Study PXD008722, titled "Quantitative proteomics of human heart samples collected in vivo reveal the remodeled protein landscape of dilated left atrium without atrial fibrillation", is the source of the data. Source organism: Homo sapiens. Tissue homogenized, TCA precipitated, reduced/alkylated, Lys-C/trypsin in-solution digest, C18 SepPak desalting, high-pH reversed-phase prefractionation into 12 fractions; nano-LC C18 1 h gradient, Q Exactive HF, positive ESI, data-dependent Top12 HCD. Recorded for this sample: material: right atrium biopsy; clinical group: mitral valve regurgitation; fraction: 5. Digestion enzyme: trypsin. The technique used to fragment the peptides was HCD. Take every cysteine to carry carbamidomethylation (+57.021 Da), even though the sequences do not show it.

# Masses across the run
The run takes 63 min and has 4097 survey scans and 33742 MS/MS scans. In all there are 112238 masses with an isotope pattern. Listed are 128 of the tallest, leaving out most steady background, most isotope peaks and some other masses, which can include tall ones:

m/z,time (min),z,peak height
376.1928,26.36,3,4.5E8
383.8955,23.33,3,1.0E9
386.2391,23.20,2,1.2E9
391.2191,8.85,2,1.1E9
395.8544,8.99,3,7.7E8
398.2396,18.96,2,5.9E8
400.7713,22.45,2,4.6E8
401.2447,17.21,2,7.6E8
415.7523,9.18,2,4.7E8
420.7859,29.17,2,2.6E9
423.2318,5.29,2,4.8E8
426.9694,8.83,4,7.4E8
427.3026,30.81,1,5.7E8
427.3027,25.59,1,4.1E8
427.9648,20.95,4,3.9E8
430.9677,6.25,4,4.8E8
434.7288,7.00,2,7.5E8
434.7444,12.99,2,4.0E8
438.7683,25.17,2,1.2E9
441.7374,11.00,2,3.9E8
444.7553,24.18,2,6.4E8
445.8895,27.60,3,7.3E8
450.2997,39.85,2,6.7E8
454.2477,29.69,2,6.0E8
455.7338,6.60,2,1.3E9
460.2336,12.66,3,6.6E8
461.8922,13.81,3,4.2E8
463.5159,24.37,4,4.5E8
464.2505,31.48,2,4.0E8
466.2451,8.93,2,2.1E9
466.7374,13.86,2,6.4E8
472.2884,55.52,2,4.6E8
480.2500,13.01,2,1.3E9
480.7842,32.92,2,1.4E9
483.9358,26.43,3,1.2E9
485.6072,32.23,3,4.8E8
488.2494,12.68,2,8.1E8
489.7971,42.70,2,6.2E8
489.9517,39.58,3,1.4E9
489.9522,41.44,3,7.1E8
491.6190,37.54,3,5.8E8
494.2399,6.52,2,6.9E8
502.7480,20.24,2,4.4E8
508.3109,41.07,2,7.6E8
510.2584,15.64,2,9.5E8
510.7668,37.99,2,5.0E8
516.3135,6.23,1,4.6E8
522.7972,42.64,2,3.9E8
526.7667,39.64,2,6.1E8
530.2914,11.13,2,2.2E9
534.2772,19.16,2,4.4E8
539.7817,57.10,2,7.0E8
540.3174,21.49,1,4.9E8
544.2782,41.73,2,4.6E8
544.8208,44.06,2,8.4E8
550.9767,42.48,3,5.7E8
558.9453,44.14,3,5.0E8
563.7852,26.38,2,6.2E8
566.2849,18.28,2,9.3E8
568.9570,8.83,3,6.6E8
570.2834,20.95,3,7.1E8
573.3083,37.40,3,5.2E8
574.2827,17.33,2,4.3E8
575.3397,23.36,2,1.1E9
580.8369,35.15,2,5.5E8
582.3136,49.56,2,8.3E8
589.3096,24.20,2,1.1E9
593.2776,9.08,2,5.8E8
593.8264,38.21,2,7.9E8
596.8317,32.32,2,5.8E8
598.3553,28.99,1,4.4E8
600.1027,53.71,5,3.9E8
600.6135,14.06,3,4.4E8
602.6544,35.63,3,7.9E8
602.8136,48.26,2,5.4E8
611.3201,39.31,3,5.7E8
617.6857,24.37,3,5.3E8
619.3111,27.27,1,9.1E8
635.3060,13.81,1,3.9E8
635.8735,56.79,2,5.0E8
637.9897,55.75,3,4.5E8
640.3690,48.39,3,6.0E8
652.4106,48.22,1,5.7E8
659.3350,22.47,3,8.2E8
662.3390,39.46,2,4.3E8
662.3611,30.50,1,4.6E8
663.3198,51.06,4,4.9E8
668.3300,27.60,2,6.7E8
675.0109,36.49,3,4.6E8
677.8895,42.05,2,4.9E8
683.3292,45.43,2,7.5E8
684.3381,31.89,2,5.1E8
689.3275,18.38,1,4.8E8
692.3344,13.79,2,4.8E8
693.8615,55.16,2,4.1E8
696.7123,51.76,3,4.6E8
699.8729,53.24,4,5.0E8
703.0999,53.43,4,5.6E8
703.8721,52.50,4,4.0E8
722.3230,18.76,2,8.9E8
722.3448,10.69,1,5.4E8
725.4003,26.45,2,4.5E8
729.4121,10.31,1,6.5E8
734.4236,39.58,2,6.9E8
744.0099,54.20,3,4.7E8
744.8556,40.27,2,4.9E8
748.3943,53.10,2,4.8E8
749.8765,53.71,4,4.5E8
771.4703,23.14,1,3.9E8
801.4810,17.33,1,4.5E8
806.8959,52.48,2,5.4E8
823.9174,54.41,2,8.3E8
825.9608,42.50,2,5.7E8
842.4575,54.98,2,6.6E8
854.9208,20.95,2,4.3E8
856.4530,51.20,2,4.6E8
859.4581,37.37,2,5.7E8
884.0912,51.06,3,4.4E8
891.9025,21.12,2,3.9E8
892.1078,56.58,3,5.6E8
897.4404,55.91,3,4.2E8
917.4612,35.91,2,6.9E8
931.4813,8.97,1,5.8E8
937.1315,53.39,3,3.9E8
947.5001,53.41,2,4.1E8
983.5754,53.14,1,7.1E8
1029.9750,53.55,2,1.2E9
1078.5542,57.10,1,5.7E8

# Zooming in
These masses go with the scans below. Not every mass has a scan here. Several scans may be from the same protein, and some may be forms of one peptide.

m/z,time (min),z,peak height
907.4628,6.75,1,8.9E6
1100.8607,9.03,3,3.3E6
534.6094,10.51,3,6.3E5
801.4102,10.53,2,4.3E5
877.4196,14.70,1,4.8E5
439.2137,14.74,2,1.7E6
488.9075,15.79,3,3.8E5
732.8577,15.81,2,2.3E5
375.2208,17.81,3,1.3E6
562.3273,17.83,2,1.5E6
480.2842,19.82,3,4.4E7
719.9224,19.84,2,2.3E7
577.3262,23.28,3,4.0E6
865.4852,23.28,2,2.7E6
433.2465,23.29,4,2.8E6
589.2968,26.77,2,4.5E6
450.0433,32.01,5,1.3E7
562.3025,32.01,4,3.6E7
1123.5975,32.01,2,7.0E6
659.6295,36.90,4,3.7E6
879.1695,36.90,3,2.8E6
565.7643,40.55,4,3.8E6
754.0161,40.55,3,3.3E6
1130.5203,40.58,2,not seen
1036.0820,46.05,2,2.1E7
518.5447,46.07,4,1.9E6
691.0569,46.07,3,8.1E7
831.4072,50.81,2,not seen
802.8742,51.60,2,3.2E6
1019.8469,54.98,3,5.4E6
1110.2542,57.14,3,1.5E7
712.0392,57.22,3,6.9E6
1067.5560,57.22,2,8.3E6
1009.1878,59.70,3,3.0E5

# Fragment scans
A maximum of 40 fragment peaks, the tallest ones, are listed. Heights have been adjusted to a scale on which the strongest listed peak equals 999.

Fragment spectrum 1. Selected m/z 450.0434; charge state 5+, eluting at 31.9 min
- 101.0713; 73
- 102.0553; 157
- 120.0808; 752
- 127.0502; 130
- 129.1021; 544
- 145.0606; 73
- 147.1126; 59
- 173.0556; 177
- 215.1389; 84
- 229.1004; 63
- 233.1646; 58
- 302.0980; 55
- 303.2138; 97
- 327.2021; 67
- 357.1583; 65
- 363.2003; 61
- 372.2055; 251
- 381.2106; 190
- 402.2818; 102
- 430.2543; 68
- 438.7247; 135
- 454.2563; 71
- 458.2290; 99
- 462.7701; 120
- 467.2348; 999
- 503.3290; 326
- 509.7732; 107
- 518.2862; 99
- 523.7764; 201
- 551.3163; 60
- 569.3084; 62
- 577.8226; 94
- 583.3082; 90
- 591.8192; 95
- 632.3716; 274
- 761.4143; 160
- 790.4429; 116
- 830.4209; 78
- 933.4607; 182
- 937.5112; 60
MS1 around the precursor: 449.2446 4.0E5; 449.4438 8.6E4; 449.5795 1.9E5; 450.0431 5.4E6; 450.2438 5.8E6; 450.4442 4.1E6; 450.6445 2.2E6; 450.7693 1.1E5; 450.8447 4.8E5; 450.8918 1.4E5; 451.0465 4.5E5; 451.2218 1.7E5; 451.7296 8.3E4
Top candidate: ELKPTKPMQFLGDEETVRK - confident
From: Phosphoglycerate mutase 2 (PGAM2, P15259)
Peak identities:
imm(Q): 101.0713
a1: 102.0553
imm(F): 120.0808
y1-H2O: 129.1021
GD-CO internal: 145.0606
y1: 147.1126
GD internal: 173.0556
a2: 215.1389
PM internal: 229.1004
GDE internal: 302.0980
y2: 303.2138
KPT internal: 327.2021
PMQ internal: 357.1583
y6-H2O++: 372.2055
y6++: 381.2106
y3: 402.2818
y7++: 438.7247
b8-H2O++: 454.2563
y8-H2O++: 458.2290
y8++: 467.2348
y4: 503.3290
b9-H2O++: 518.2862
y9++: 523.7764
b5-H2O: 551.3163
b10-H2O++: 591.8192
y5: 632.3716
y6: 761.4143
y14-H2O++: 830.4209
y8: 933.4607

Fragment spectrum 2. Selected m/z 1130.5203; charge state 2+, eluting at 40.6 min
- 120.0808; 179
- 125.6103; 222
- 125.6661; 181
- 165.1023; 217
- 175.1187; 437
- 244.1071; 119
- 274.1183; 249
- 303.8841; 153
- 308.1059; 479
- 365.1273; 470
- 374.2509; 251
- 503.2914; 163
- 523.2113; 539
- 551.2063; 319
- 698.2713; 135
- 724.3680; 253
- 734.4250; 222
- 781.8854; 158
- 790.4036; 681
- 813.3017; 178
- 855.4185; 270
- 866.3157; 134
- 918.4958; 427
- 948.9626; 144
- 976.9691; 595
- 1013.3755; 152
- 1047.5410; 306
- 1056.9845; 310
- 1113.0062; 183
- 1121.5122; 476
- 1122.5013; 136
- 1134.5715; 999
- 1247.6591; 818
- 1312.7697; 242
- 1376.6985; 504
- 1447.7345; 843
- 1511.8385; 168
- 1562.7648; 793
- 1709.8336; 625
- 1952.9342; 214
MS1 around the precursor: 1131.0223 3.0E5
Top candidate: FCGWFDAELSEKGTEEAKR - confident
From: Phosphoglycerate mutase 2 (PGAM2, P15259)
Peak identities:
imm(F): 120.0808
y1: 175.1187
GW internal: 244.1071
b2: 308.1059
b3: 365.1273
y3: 374.2509
y4: 503.2914
a4: 523.2113
b4: 551.2063
b5: 698.2713
y13++: 724.3680
y14++: 781.8854
y7: 790.4036
b6: 813.3017
y15++: 855.4185
y8: 918.4958
y17++: 976.9691
b8: 1013.3755
y9: 1047.5410
y18++: 1056.9845
precursor-H2O++: 1121.5122
y10: 1134.5715
y11: 1247.6591
y12: 1376.6985
y13: 1447.7345
y14: 1562.7648
y15: 1709.8336
y17: 1952.9342

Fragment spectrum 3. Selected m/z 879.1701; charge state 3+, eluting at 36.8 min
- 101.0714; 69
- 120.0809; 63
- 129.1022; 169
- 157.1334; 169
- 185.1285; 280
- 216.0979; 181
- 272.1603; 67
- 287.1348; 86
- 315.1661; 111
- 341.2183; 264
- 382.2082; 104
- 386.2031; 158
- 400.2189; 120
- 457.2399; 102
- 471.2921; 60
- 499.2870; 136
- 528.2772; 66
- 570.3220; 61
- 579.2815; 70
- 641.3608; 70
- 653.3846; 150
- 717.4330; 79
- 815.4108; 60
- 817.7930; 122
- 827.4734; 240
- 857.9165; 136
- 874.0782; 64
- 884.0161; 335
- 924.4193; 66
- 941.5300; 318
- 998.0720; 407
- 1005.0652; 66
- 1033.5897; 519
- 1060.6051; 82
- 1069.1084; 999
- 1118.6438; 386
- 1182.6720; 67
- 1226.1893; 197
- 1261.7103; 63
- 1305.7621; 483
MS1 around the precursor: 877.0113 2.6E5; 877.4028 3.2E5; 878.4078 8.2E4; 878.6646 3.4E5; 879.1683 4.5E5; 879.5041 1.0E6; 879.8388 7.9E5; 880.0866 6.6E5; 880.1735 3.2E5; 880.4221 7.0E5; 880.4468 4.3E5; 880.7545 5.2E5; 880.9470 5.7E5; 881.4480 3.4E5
Top candidate: IASQVAALDLGYKPGVEAIRKNPPK - confident
From: NADH-ubiquinone oxidoreductase 75 kDa subunit, mitochondrial (NDUFS1, P28331)
Peak identities:
imm(Q): 101.0714
y1-H2O: 129.1022
a2: 157.1334
b2: 185.1285
SQ internal: 216.0979
b3: 272.1603
ASQ internal: 287.1348
SQV internal: 315.1661
y3: 341.2183
b4-H2O: 382.2082
ASQV internal: 386.2031
b4: 400.2189
a5: 471.2921
b5: 499.2870
b6: 570.3220
b7: 641.3608
y12++: 653.3846
y13++: 717.4330
y23+++: 817.7930
y15++: 827.4734
y16++: 884.0161
y17++: 941.5300
y18++: 998.0720
y19++: 1033.5897
y20-NH3++: 1060.6051
y20++: 1069.1084
y21++: 1118.6438
y22++: 1182.6720
y23++: 1226.1893
y24++: 1261.7103
y12: 1305.7621

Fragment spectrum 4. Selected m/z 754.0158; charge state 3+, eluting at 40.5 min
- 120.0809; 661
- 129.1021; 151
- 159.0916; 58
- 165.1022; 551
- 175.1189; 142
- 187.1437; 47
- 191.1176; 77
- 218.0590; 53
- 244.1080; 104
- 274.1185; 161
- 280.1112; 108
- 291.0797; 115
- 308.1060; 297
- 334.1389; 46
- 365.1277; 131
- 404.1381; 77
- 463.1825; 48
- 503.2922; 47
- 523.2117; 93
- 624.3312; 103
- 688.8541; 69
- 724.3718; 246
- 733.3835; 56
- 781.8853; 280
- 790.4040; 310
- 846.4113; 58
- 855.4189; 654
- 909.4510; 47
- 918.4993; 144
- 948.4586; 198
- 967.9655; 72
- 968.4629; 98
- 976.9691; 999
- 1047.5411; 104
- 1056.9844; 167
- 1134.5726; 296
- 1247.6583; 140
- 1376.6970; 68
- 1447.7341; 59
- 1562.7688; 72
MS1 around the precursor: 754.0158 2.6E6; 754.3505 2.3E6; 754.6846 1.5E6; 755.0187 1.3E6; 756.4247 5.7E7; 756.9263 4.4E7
The same neutral mass as scan 2, at another charge and at about the same time. Recurring here: that scan's y12, y13, y13++, y14, y14++, y15++, y17++ and y18++.
Top candidate: FCGWFDAELSEKGTEEAKR - confident
From: Phosphoglycerate mutase 2 (PGAM2, P15259)
Peak identities:
imm(F): 120.0809
imm(W): 159.0916
y1: 175.1189
CG internal: 218.0590
GW internal: 244.1080
a2: 280.1112
b2: 308.1060
FDA internal: 334.1389
b3: 365.1277
CGW internal: 404.1381
FDAE internal: 463.1825
y4: 503.2922
y11++: 624.3312
y12++: 688.8541
y13++: 724.3718
y6: 733.3835
y14++: 781.8853
y7: 790.4040
y15-H2O++: 846.4113
y15++: 855.4189
y8: 918.4993
y16++: 948.4586
y17-H2O++: 967.9655
y17-NH3++: 968.4629
y17++: 976.9691
y9: 1047.5411
y18++: 1056.9844
y10: 1134.5726
y11: 1247.6583
y12: 1376.6970
y13: 1447.7341
y14: 1562.7688

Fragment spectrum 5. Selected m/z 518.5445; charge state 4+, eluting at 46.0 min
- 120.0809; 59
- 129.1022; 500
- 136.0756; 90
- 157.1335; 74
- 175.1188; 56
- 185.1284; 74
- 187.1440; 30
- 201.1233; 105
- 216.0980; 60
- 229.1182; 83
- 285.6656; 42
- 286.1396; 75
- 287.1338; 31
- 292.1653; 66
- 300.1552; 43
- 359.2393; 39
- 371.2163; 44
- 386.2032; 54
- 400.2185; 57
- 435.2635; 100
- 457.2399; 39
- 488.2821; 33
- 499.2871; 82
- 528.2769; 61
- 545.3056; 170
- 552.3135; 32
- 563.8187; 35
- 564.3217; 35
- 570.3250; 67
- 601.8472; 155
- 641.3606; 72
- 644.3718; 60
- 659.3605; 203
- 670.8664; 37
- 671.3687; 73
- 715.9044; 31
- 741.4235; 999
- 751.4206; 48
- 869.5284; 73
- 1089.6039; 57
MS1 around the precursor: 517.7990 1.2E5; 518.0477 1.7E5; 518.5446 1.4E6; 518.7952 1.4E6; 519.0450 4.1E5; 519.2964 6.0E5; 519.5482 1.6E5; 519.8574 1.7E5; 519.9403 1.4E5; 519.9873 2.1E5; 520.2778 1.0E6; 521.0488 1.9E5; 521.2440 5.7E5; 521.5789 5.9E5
Relative to scan 3, the neutral mass is about 564.34 Da lighter. Recurring here: scan 3's b2, b4, b5, b6 and b7. Moved by the same mass, divided by the ion's charge: that scan's y12 to 741.4235 (y7 here), y12++ to 371.2163 (y7++ here), y13++ to 435.2635 (y8++ here), y15++ to 545.3056 (y10++ here), y16++ to 601.8472 (y11++ here).
Top candidate: IASQVAALDLGYKPGVEAIR - confident
From: NADH-ubiquinone oxidoreductase 75 kDa subunit, mitochondrial (NDUFS1, P28331)
Peak identities:
imm(Y): 136.0756
a2: 157.1335
y1: 175.1188
b2: 185.1284
LD-CO internal: 201.1233
SQ internal: 216.0980
LD internal: 229.1182
y5-NH3++: 285.6656
DLG internal: 286.1396
ASQ internal: 287.1338
YK internal: 292.1653
ALD internal: 300.1552
y3: 359.2393
y7++: 371.2163
ASQV internal: 386.2032
b4: 400.2185
y8++: 435.2635
y4: 488.2821
b5: 499.2871
y10++: 545.3056
b6-H2O: 552.3135
b6: 570.3250
y11++: 601.8472
b7: 641.3606
y6: 644.3718
y12++: 659.3605
y13++: 715.9044
y7: 741.4235
y14++: 751.4206
y10: 1089.6039

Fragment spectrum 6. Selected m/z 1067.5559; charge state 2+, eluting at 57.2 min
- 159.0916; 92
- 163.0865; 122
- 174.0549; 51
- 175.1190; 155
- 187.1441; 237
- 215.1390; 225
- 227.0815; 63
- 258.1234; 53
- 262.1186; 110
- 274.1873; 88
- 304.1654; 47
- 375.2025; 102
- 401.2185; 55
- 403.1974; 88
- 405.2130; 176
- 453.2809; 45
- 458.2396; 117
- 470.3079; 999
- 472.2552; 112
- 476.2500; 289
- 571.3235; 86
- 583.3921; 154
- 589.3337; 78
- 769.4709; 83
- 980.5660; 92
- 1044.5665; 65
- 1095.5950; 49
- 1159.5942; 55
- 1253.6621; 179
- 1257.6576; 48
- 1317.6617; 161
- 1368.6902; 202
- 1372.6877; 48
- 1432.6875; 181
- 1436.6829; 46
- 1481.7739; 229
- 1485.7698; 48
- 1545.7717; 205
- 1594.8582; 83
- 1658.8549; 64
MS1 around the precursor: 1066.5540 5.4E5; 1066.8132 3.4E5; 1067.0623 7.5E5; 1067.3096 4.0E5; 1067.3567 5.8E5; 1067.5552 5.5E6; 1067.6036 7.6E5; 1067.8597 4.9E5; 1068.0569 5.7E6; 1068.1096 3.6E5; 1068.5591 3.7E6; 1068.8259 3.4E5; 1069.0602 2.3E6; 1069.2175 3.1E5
Top candidate: TLW[Trp->Kynurenin]AILDGTDQM[Oxidation]WLPVVR - probable
From: Phosphoglycerate mutase 2 (PGAM2, P15259)
Peak identities:
imm(W): 159.0916
y1: 175.1190
a2: 187.1441
b2: 215.1390
W[Trp->Kynurenin]A internal: 262.1186
y2: 274.1873
LW[Trp->Kynurenin] internal: 304.1654
LW[Trp->Kynurenin]A internal: 375.2025
b3: 405.2130
y4-NH3: 453.2809
b4-H2O: 458.2396
y4: 470.3079
b4: 476.2500
b5-H2O: 571.3235
y5: 583.3921
b5: 589.3337
y6: 769.4709
y8-CH4SO: 980.5660
y8: 1044.5665
y9-CH4SO: 1095.5950
y9: 1159.5942
y11-CH4SO: 1253.6621
y11: 1317.6617
y12-CH4SO: 1368.6902
y12: 1432.6875
y13-CH4SO: 1481.7739
y13: 1545.7717
y14-CH4SO: 1594.8582
y14: 1658.8549

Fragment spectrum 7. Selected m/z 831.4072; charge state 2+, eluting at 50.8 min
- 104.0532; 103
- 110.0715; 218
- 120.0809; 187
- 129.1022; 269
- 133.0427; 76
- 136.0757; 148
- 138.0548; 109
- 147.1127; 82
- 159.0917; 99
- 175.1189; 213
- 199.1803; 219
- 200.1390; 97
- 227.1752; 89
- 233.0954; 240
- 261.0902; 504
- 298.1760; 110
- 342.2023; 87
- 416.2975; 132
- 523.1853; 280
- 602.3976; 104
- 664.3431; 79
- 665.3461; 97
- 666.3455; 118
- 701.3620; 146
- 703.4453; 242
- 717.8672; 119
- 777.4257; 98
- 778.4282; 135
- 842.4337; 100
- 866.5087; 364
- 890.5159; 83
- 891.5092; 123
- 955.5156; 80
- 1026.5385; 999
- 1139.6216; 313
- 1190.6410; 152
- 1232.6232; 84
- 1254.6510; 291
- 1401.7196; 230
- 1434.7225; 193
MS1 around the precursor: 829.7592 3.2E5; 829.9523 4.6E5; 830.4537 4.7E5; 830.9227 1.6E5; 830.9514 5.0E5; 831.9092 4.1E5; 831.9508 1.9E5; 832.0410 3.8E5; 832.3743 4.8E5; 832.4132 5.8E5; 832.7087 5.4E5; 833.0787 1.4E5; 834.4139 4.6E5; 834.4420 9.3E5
Top candidate: MEFDICYTSVLKR - confident
From: Phosphoglycerate mutase 2 (PGAM2, P15259)
Peak identities:
imm(M): 104.0532
imm(F): 120.0809
imm(C(cam)): 133.0427
imm(Y): 136.0757
y1: 175.1189
a2: 233.0954
b2: 261.0902
y3: 416.2975
b4: 523.1853
y5: 602.3976
y11++: 701.3620
y6: 703.4453
y7: 866.5087
y8: 1026.5385
y9: 1139.6216
y10: 1254.6510
y11: 1401.7196

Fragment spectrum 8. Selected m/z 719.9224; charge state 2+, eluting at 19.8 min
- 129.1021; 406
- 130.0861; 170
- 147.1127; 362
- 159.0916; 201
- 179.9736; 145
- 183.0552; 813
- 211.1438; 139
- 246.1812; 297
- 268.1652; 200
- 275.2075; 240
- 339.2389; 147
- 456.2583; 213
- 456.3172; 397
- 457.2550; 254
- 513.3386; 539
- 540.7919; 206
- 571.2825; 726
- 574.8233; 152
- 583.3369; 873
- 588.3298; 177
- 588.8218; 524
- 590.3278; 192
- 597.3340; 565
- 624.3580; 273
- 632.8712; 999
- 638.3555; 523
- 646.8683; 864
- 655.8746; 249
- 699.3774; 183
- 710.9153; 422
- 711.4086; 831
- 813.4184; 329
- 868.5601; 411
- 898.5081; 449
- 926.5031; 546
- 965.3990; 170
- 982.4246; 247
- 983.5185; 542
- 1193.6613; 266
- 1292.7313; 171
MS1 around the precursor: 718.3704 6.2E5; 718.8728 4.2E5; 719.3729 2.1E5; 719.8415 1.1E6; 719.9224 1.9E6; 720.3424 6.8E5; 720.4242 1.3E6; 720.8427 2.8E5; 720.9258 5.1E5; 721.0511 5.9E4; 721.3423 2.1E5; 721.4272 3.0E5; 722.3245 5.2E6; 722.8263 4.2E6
Top candidate: RAVEDKNIGPLVK - confident
From: NADH-ubiquinone oxidoreductase 75 kDa subunit, mitochondrial (NDUFS1, P28331)
Peak identities:
y1-H2O: 129.1021
y1-NH3: 130.0861
y1: 147.1127
PL internal: 211.1438
y2: 246.1812
IGP internal: 268.1652
b4: 456.2583
y4: 456.3172
y5: 513.3386
b10++: 540.7919
b5: 571.2825
b11-H2O++: 588.3298
b11-NH3++: 588.8218
b11++: 597.3340
y12-H2O++: 632.8712
b12-NH3++: 638.3555
b12++: 646.8683
b6: 699.3774
precursor-H2O++: 710.9153
precursor-NH3++: 711.4086
b7: 813.4184
y8: 868.5601
a8: 898.5081
b8: 926.5031
b9: 983.5185
b11: 1193.6613
b12: 1292.7313

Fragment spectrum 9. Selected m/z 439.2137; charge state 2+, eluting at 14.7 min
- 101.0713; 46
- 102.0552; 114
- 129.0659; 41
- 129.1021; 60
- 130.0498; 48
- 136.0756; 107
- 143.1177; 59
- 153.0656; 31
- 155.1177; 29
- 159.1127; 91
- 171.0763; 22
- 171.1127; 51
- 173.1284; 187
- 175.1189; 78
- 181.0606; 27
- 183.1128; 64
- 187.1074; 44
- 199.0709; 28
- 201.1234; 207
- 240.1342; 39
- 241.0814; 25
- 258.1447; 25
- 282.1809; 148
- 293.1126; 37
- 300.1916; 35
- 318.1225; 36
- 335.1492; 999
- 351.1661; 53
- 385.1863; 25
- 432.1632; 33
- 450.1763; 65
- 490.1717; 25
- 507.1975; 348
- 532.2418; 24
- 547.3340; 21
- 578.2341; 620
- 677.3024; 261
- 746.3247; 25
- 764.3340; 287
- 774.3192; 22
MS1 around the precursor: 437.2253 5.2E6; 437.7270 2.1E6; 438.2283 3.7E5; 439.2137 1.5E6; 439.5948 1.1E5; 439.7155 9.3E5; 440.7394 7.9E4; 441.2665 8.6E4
Top candidate: LSVAGN[Deamidated]CR - confident
From: NADH-ubiquinone oxidoreductase 75 kDa subunit, mitochondrial (NDUFS1, P28331)
Peak identities:
AG-CO internal: 101.0713
AG internal: 129.0659
VA-CO internal: 143.1177
SV-CO internal: 159.1127
VA internal: 171.1127
a2: 173.1284
y1: 175.1189
b2-H2O: 183.1128
SV internal: 187.1074
b2: 201.1234
SVA-H2O internal: 240.1342
SVA internal: 258.1447
b3-H2O: 282.1809
b3: 300.1916
y2-NH3: 318.1225
y2: 335.1492
y3-H2O: 432.1632
y3: 450.1763
y4-NH3: 490.1717
y4: 507.1975
y5: 578.2341
y6: 677.3024
y7-H2O: 746.3247
y7: 764.3340

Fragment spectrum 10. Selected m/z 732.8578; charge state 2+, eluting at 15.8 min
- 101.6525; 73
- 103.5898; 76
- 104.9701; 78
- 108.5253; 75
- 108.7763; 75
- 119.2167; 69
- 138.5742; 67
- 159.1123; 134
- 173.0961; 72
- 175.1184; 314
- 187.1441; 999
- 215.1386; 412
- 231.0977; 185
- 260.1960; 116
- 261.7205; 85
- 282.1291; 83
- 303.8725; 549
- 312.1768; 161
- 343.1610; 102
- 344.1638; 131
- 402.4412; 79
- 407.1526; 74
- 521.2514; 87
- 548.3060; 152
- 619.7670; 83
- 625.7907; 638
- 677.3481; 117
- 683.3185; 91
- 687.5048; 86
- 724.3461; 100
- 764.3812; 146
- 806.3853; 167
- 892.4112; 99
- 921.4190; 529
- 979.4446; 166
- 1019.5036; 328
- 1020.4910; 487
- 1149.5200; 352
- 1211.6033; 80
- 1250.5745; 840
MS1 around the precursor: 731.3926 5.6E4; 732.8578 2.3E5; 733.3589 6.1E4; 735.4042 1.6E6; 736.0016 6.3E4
Top candidate: TITEVDEEHVHR - confident
From: Unconventional myosin-XVIIIb (MYO18B, Q8IUG5)
Peak identities:
y1: 175.1184
a2: 187.1441
b2: 215.1386
TE internal: 231.0977
y2: 312.1768
y4: 548.3060
y10++: 625.7907
y5: 677.3481
precursor-NH3++: 724.3461
y6: 806.3853
y7: 921.4190
y8: 1020.4910
y9: 1149.5200
y10: 1250.5745

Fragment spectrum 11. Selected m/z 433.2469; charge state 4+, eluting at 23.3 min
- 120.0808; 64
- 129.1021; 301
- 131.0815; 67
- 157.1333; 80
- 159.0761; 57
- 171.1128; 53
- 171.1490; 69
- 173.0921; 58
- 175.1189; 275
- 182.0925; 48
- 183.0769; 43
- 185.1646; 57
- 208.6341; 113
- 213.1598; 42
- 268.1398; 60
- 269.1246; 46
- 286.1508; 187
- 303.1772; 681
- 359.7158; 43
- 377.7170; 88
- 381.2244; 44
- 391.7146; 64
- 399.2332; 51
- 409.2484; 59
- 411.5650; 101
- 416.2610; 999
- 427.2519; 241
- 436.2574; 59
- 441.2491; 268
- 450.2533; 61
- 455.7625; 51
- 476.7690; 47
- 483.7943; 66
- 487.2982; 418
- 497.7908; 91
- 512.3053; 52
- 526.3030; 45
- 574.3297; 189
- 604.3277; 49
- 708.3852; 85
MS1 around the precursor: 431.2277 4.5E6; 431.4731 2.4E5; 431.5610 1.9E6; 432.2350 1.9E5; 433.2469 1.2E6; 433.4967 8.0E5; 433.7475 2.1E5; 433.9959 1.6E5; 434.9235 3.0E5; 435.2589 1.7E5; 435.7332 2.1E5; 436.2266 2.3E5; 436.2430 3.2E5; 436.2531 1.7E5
Top candidate: EAKKPM[Oxidation]VVLGSSALQR - probable
From: NADH-ubiquinone oxidoreductase 75 kDa subunit, mitochondrial (NDUFS1, P28331)
Peak identities:
SA-CO internal: 131.0815
SA internal: 159.0761
LG internal: 171.1128
a2: 173.0921
y1: 175.1189
b2-H2O: 183.0769
VL-CO internal: 185.1646
y3++: 208.6341
VL internal: 213.1598
y2-NH3: 286.1508
y2: 303.1772
b7-H2O++: 391.7146
y3-NH3: 399.2332
y3: 416.2610
b8-H2O++: 441.2491
b8++: 450.2533
y4: 487.2982
b9-H2O++: 497.7908
b10-H2O++: 526.3030
y5: 574.3297

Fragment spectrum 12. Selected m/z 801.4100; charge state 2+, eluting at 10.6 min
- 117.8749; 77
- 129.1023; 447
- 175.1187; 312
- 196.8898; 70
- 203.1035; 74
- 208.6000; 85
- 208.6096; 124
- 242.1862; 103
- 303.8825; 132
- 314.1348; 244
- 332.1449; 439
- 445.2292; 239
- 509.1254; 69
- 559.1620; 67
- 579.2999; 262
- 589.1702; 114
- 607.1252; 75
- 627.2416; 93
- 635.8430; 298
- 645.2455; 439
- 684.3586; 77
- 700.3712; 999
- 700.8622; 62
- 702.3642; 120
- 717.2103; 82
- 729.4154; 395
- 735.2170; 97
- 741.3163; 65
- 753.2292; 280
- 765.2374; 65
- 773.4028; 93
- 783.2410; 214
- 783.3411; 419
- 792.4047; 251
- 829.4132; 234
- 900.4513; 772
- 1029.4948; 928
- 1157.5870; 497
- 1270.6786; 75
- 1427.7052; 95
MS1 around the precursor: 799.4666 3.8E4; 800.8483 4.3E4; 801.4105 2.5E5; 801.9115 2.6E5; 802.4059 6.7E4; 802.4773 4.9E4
Top candidate: TTELKEAEPQGKDR - confident
From: Unconventional myosin-XVIIIb (MYO18B, Q8IUG5)
Peak identities:
y1: 175.1187
b2: 203.1035
LK internal: 242.1862
b3-H2O: 314.1348
b3: 332.1449
b4: 445.2292
y10++: 579.2999
y11++: 635.8430
b6-H2O: 684.3586
y6: 700.3712
b6: 702.3642
b7: 773.4028
precursor-H2O++: 792.4047
y7: 829.4132
y8: 900.4513
y9: 1029.4948
y10: 1157.5870
y11: 1270.6786
b13: 1427.7052

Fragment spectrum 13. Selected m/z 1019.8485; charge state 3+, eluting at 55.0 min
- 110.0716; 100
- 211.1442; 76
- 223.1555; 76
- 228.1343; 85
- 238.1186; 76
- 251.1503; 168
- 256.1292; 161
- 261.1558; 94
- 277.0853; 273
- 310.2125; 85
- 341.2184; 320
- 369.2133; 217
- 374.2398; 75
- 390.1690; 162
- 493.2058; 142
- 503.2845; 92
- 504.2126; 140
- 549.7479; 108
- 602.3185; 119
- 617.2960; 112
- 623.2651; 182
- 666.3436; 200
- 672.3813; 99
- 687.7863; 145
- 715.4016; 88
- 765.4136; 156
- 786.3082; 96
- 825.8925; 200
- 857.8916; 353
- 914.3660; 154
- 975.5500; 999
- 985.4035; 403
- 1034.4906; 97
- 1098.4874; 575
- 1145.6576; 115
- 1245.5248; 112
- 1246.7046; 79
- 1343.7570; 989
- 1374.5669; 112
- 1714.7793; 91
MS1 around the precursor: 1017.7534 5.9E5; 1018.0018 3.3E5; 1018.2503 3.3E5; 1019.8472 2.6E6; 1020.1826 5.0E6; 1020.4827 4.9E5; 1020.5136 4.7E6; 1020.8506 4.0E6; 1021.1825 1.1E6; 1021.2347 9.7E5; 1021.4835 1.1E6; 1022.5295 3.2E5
Top candidate: HLEGM[Oxidation]SDQAIM[Oxidation]ELNLPTGIPIVYELNK - confident
From: Phosphoglycerate mutase 2 (PGAM2, P15259)
Peak identities:
imm(H): 110.0716
LP internal: 211.1442
a2: 223.1555
LN internal: 228.1343
PTG-H2O internal: 238.1186
b2: 251.1503
PTG internal: 256.1292
y2: 261.1558
M[Oxidation]E internal: 277.0853
PIV internal: 310.2125
LNL internal: 341.2184
LPTG internal: 369.2133
y3: 374.2398
IM[Oxidation]E internal: 390.1690
b9++: 493.2058
y4: 503.2845
M[Oxidation]ELN internal: 504.2126
b10++: 549.7479
PIVYE internal: 602.3185
b11++: 623.2651
y5: 666.3436
y12++: 672.3813
b12++: 687.7863
PIVYEL internal: 715.4016
y6: 765.4136
b7: 786.3082
b15++: 857.8916
b8: 914.3660
y8: 975.5500
b9: 985.4035
b10-CH4SO: 1034.4906
b10: 1098.4874
y10: 1145.6576
b11: 1245.5248
y11: 1246.7046
y12: 1343.7570
b12: 1374.5669
b15: 1714.7793

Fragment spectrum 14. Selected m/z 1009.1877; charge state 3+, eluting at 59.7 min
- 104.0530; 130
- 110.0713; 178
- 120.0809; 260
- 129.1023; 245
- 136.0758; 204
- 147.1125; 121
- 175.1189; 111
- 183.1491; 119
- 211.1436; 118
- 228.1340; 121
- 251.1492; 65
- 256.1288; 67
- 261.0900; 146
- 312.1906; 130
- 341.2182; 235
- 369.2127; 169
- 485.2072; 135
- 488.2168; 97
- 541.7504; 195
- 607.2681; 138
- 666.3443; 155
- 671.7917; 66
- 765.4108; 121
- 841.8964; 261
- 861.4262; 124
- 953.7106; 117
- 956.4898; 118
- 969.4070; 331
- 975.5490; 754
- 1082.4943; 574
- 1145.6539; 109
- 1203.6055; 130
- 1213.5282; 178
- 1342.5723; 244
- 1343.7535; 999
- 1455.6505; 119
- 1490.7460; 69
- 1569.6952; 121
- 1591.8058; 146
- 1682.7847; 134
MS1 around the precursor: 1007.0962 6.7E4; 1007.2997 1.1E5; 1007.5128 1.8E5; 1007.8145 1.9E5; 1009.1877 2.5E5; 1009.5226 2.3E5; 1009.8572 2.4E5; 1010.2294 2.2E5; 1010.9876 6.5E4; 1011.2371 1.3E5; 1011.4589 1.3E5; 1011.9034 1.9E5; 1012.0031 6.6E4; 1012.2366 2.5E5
Relative to scan 13, the neutral mass is about 31.98 Da lighter. The peaks in common include that scan's b2, y5, y6, y8, y10 and y12. Moved by the same mass, divided by the ion's charge: scan 13's b11 to 1213.5282, b11++ to 607.2681, b12 to 1342.5723, b12++ to 671.7917, b15 to 1682.7847.
Top candidate: HLEGMSDQAIMELNLPTGIPIVYELNK - confident
From: Phosphoglycerate mutase 2 (PGAM2, P15259)
Peak identities:
imm(M): 104.0530
imm(H): 110.0713
y1-H2O: 129.1023
imm(Y): 136.0758
y1: 147.1125
LP-CO internal: 183.1491
LP internal: 211.1436
LN internal: 228.1340
b2: 251.1492
PTG internal: 256.1288
ME internal: 261.0900
LPT internal: 312.1906
LNL internal: 341.2182
LPTG internal: 369.2127
b9++: 485.2072
MELN internal: 488.2168
b10++: 541.7504
b11++: 607.2681
y5: 666.3443
b12++: 671.7917
y6: 765.4108
b15++: 841.8964
b9: 969.4070
y8: 975.5490
b10: 1082.4943
y10: 1145.6539
b11: 1213.5282
b12: 1342.5723
y12: 1343.7535
b13: 1455.6505
b14: 1569.6952
b15: 1682.7847

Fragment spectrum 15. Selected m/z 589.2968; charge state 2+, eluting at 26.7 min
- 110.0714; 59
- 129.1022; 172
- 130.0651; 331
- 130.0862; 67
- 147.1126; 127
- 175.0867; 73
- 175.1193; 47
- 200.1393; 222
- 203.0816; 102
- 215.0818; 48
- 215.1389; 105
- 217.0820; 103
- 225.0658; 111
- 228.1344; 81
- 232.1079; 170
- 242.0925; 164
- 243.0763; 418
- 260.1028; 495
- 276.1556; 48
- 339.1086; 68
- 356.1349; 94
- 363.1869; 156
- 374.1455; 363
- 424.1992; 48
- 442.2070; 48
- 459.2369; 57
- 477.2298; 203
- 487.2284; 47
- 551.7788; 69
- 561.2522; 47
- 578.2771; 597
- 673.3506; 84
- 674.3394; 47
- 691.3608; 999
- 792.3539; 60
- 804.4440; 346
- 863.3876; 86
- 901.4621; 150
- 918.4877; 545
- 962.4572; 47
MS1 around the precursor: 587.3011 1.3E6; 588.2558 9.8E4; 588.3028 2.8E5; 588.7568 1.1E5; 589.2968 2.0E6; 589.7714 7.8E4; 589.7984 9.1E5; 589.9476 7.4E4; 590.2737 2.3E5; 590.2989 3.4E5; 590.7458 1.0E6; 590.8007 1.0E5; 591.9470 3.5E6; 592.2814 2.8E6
Top candidate: GW[Oxidation]NILTNSEK - likely
From: NADH-ubiquinone oxidoreductase 75 kDa subunit, mitochondrial (NDUFS1, P28331), if the peptide is right
Peak identities:
y1-H2O: 129.1022
y1-NH3: 130.0862
y1: 147.1126
NI-CO internal: 200.1393
LT internal: 215.1389
SE internal: 217.0820
NI internal: 228.1344
a2: 232.1079
b2-H2O: 242.0925
b2: 260.1028
y2: 276.1556
b3-H2O: 356.1349
y3: 363.1869
b3: 374.1455
a4: 459.2369
y4: 477.2298
b4: 487.2284
y9-H2O++: 551.7788
y5-NH3: 561.2522
y5: 578.2771
y6-H2O: 673.3506
y6-NH3: 674.3394
y6: 691.3608
y7: 804.4440
y8-NH3: 901.4621
y8: 918.4877

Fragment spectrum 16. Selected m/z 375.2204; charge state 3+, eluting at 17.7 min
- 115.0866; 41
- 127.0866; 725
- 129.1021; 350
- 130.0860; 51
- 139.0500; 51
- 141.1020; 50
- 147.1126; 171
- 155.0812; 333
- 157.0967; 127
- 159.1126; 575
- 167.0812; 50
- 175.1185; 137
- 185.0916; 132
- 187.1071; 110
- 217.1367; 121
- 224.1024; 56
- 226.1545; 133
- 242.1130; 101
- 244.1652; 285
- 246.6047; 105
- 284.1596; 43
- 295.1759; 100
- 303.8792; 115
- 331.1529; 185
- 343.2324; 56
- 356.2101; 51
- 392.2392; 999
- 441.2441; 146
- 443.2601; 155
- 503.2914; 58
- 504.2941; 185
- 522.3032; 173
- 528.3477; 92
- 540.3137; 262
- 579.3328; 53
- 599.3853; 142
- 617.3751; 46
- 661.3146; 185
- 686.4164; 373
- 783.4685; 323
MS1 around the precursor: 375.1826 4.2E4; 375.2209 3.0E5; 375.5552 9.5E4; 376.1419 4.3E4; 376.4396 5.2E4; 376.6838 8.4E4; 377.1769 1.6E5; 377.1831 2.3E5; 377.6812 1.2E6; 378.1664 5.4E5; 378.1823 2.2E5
Top candidate: GPSVPSAGKVPK - confident
From: Unconventional myosin-XVIIIb (MYO18B, Q8IUG5)
Peak identities:
a2: 127.0866
y1-H2O: 129.1021
y1-NH3: 130.0860
y1: 147.1126
b2: 155.0812
PS-CO internal: 157.0967
SV-CO internal: 159.1126
PS-H2O internal: 167.0812
PS internal: 185.0916
SV internal: 187.1071
b3-H2O: 224.1024
y2-H2O: 226.1545
b3: 242.1130
y2: 244.1652
PSV internal: 284.1596
y3: 343.2324
y11+++: 356.2101
y8++: 392.2392
PSAGK internal: 441.2441
y5: 528.3477
PSAGKV internal: 540.3137
y6: 599.3853
y7: 686.4164
y8: 783.4685

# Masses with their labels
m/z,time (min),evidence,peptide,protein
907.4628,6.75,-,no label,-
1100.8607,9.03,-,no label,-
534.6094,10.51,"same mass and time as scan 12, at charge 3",TTELKEAEPQGKDR,MYO18B
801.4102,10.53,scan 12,TTELKEAEPQGKDR,MYO18B
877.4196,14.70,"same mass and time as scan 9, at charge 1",LSVAGN[Deamidated]CR,NDUFS1
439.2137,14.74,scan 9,LSVAGN[Deamidated]CR,NDUFS1
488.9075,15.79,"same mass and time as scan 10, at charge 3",TITEVDEEHVHR,MYO18B
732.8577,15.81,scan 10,TITEVDEEHVHR,MYO18B
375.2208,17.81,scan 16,GPSVPSAGKVPK,MYO18B
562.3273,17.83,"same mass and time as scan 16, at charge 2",GPSVPSAGKVPK,MYO18B
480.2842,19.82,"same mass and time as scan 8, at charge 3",RAVEDKNIGPLVK,NDUFS1
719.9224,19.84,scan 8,RAVEDKNIGPLVK,NDUFS1
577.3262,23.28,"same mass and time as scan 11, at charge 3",EAKKPM[Oxidation]VVLGSSALQR,NDUFS1
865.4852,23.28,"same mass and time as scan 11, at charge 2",EAKKPM[Oxidation]VVLGSSALQR,NDUFS1
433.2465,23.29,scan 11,EAKKPM[Oxidation]VVLGSSALQR,NDUFS1
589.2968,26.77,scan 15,GW[Oxidation]NILTNSEK (uncertain),"NDUFS1, if the peptide is right"
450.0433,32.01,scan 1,ELKPTKPMQFLGDEETVRK,PGAM2
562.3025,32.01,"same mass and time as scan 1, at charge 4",ELKPTKPMQFLGDEETVRK,PGAM2
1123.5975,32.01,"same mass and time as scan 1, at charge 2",ELKPTKPMQFLGDEETVRK,PGAM2
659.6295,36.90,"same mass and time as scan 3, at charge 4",IASQVAALDLGYKPGVEAIRKNPPK,NDUFS1
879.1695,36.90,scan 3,IASQVAALDLGYKPGVEAIRKNPPK,NDUFS1
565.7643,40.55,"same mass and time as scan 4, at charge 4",FCGWFDAELSEKGTEEAKR,PGAM2
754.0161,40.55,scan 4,FCGWFDAELSEKGTEEAKR,PGAM2
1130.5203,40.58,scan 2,FCGWFDAELSEKGTEEAKR,PGAM2
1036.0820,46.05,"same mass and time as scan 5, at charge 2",IASQVAALDLGYKPGVEAIR,NDUFS1
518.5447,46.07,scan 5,IASQVAALDLGYKPGVEAIR,NDUFS1
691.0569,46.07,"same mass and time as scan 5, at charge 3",IASQVAALDLGYKPGVEAIR,NDUFS1
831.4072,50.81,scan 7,MEFDICYTSVLKR,PGAM2
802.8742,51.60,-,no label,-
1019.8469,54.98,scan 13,HLEGM[Oxidation]SDQAIM[Oxidation]ELNLPTGIPIVYELNK,PGAM2
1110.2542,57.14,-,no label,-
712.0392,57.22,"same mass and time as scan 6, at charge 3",TLW[Trp->Kynurenin]AILDGTDQM[Oxidation]WLPVVR,PGAM2
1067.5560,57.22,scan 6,TLW[Trp->Kynurenin]AILDGTDQM[Oxidation]WLPVVR,PGAM2
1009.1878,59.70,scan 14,HLEGMSDQAIMELNLPTGIPIVYELNK,PGAM2

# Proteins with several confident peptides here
- Scans 1, 2, 4, 6, 7, 13 and 14: 5 peptides of Phosphoglycerate mutase 2 (PGAM2, P15259). These scans cover residues 22-40, 50-62, 66-83 and 196-241 of its 253 residues.
- Scans 3, 5, 8, 9 and 11: 5 peptides of NADH-ubiquinone oxidoreductase 75 kDa subunit, mitochondrial (NDUFS1, P28331). These scans cover residues 69-76, 158-170, 468-483 and 519-543 of its 727 residues. Scan 15 may belong here too.
- Scans 10, 12 and 16: 3 peptides of Unconventional myosin-XVIIIb (MYO18B, Q8IUG5). These scans cover residues 250-263, 553-564 and 615-626 of its 2567 residues.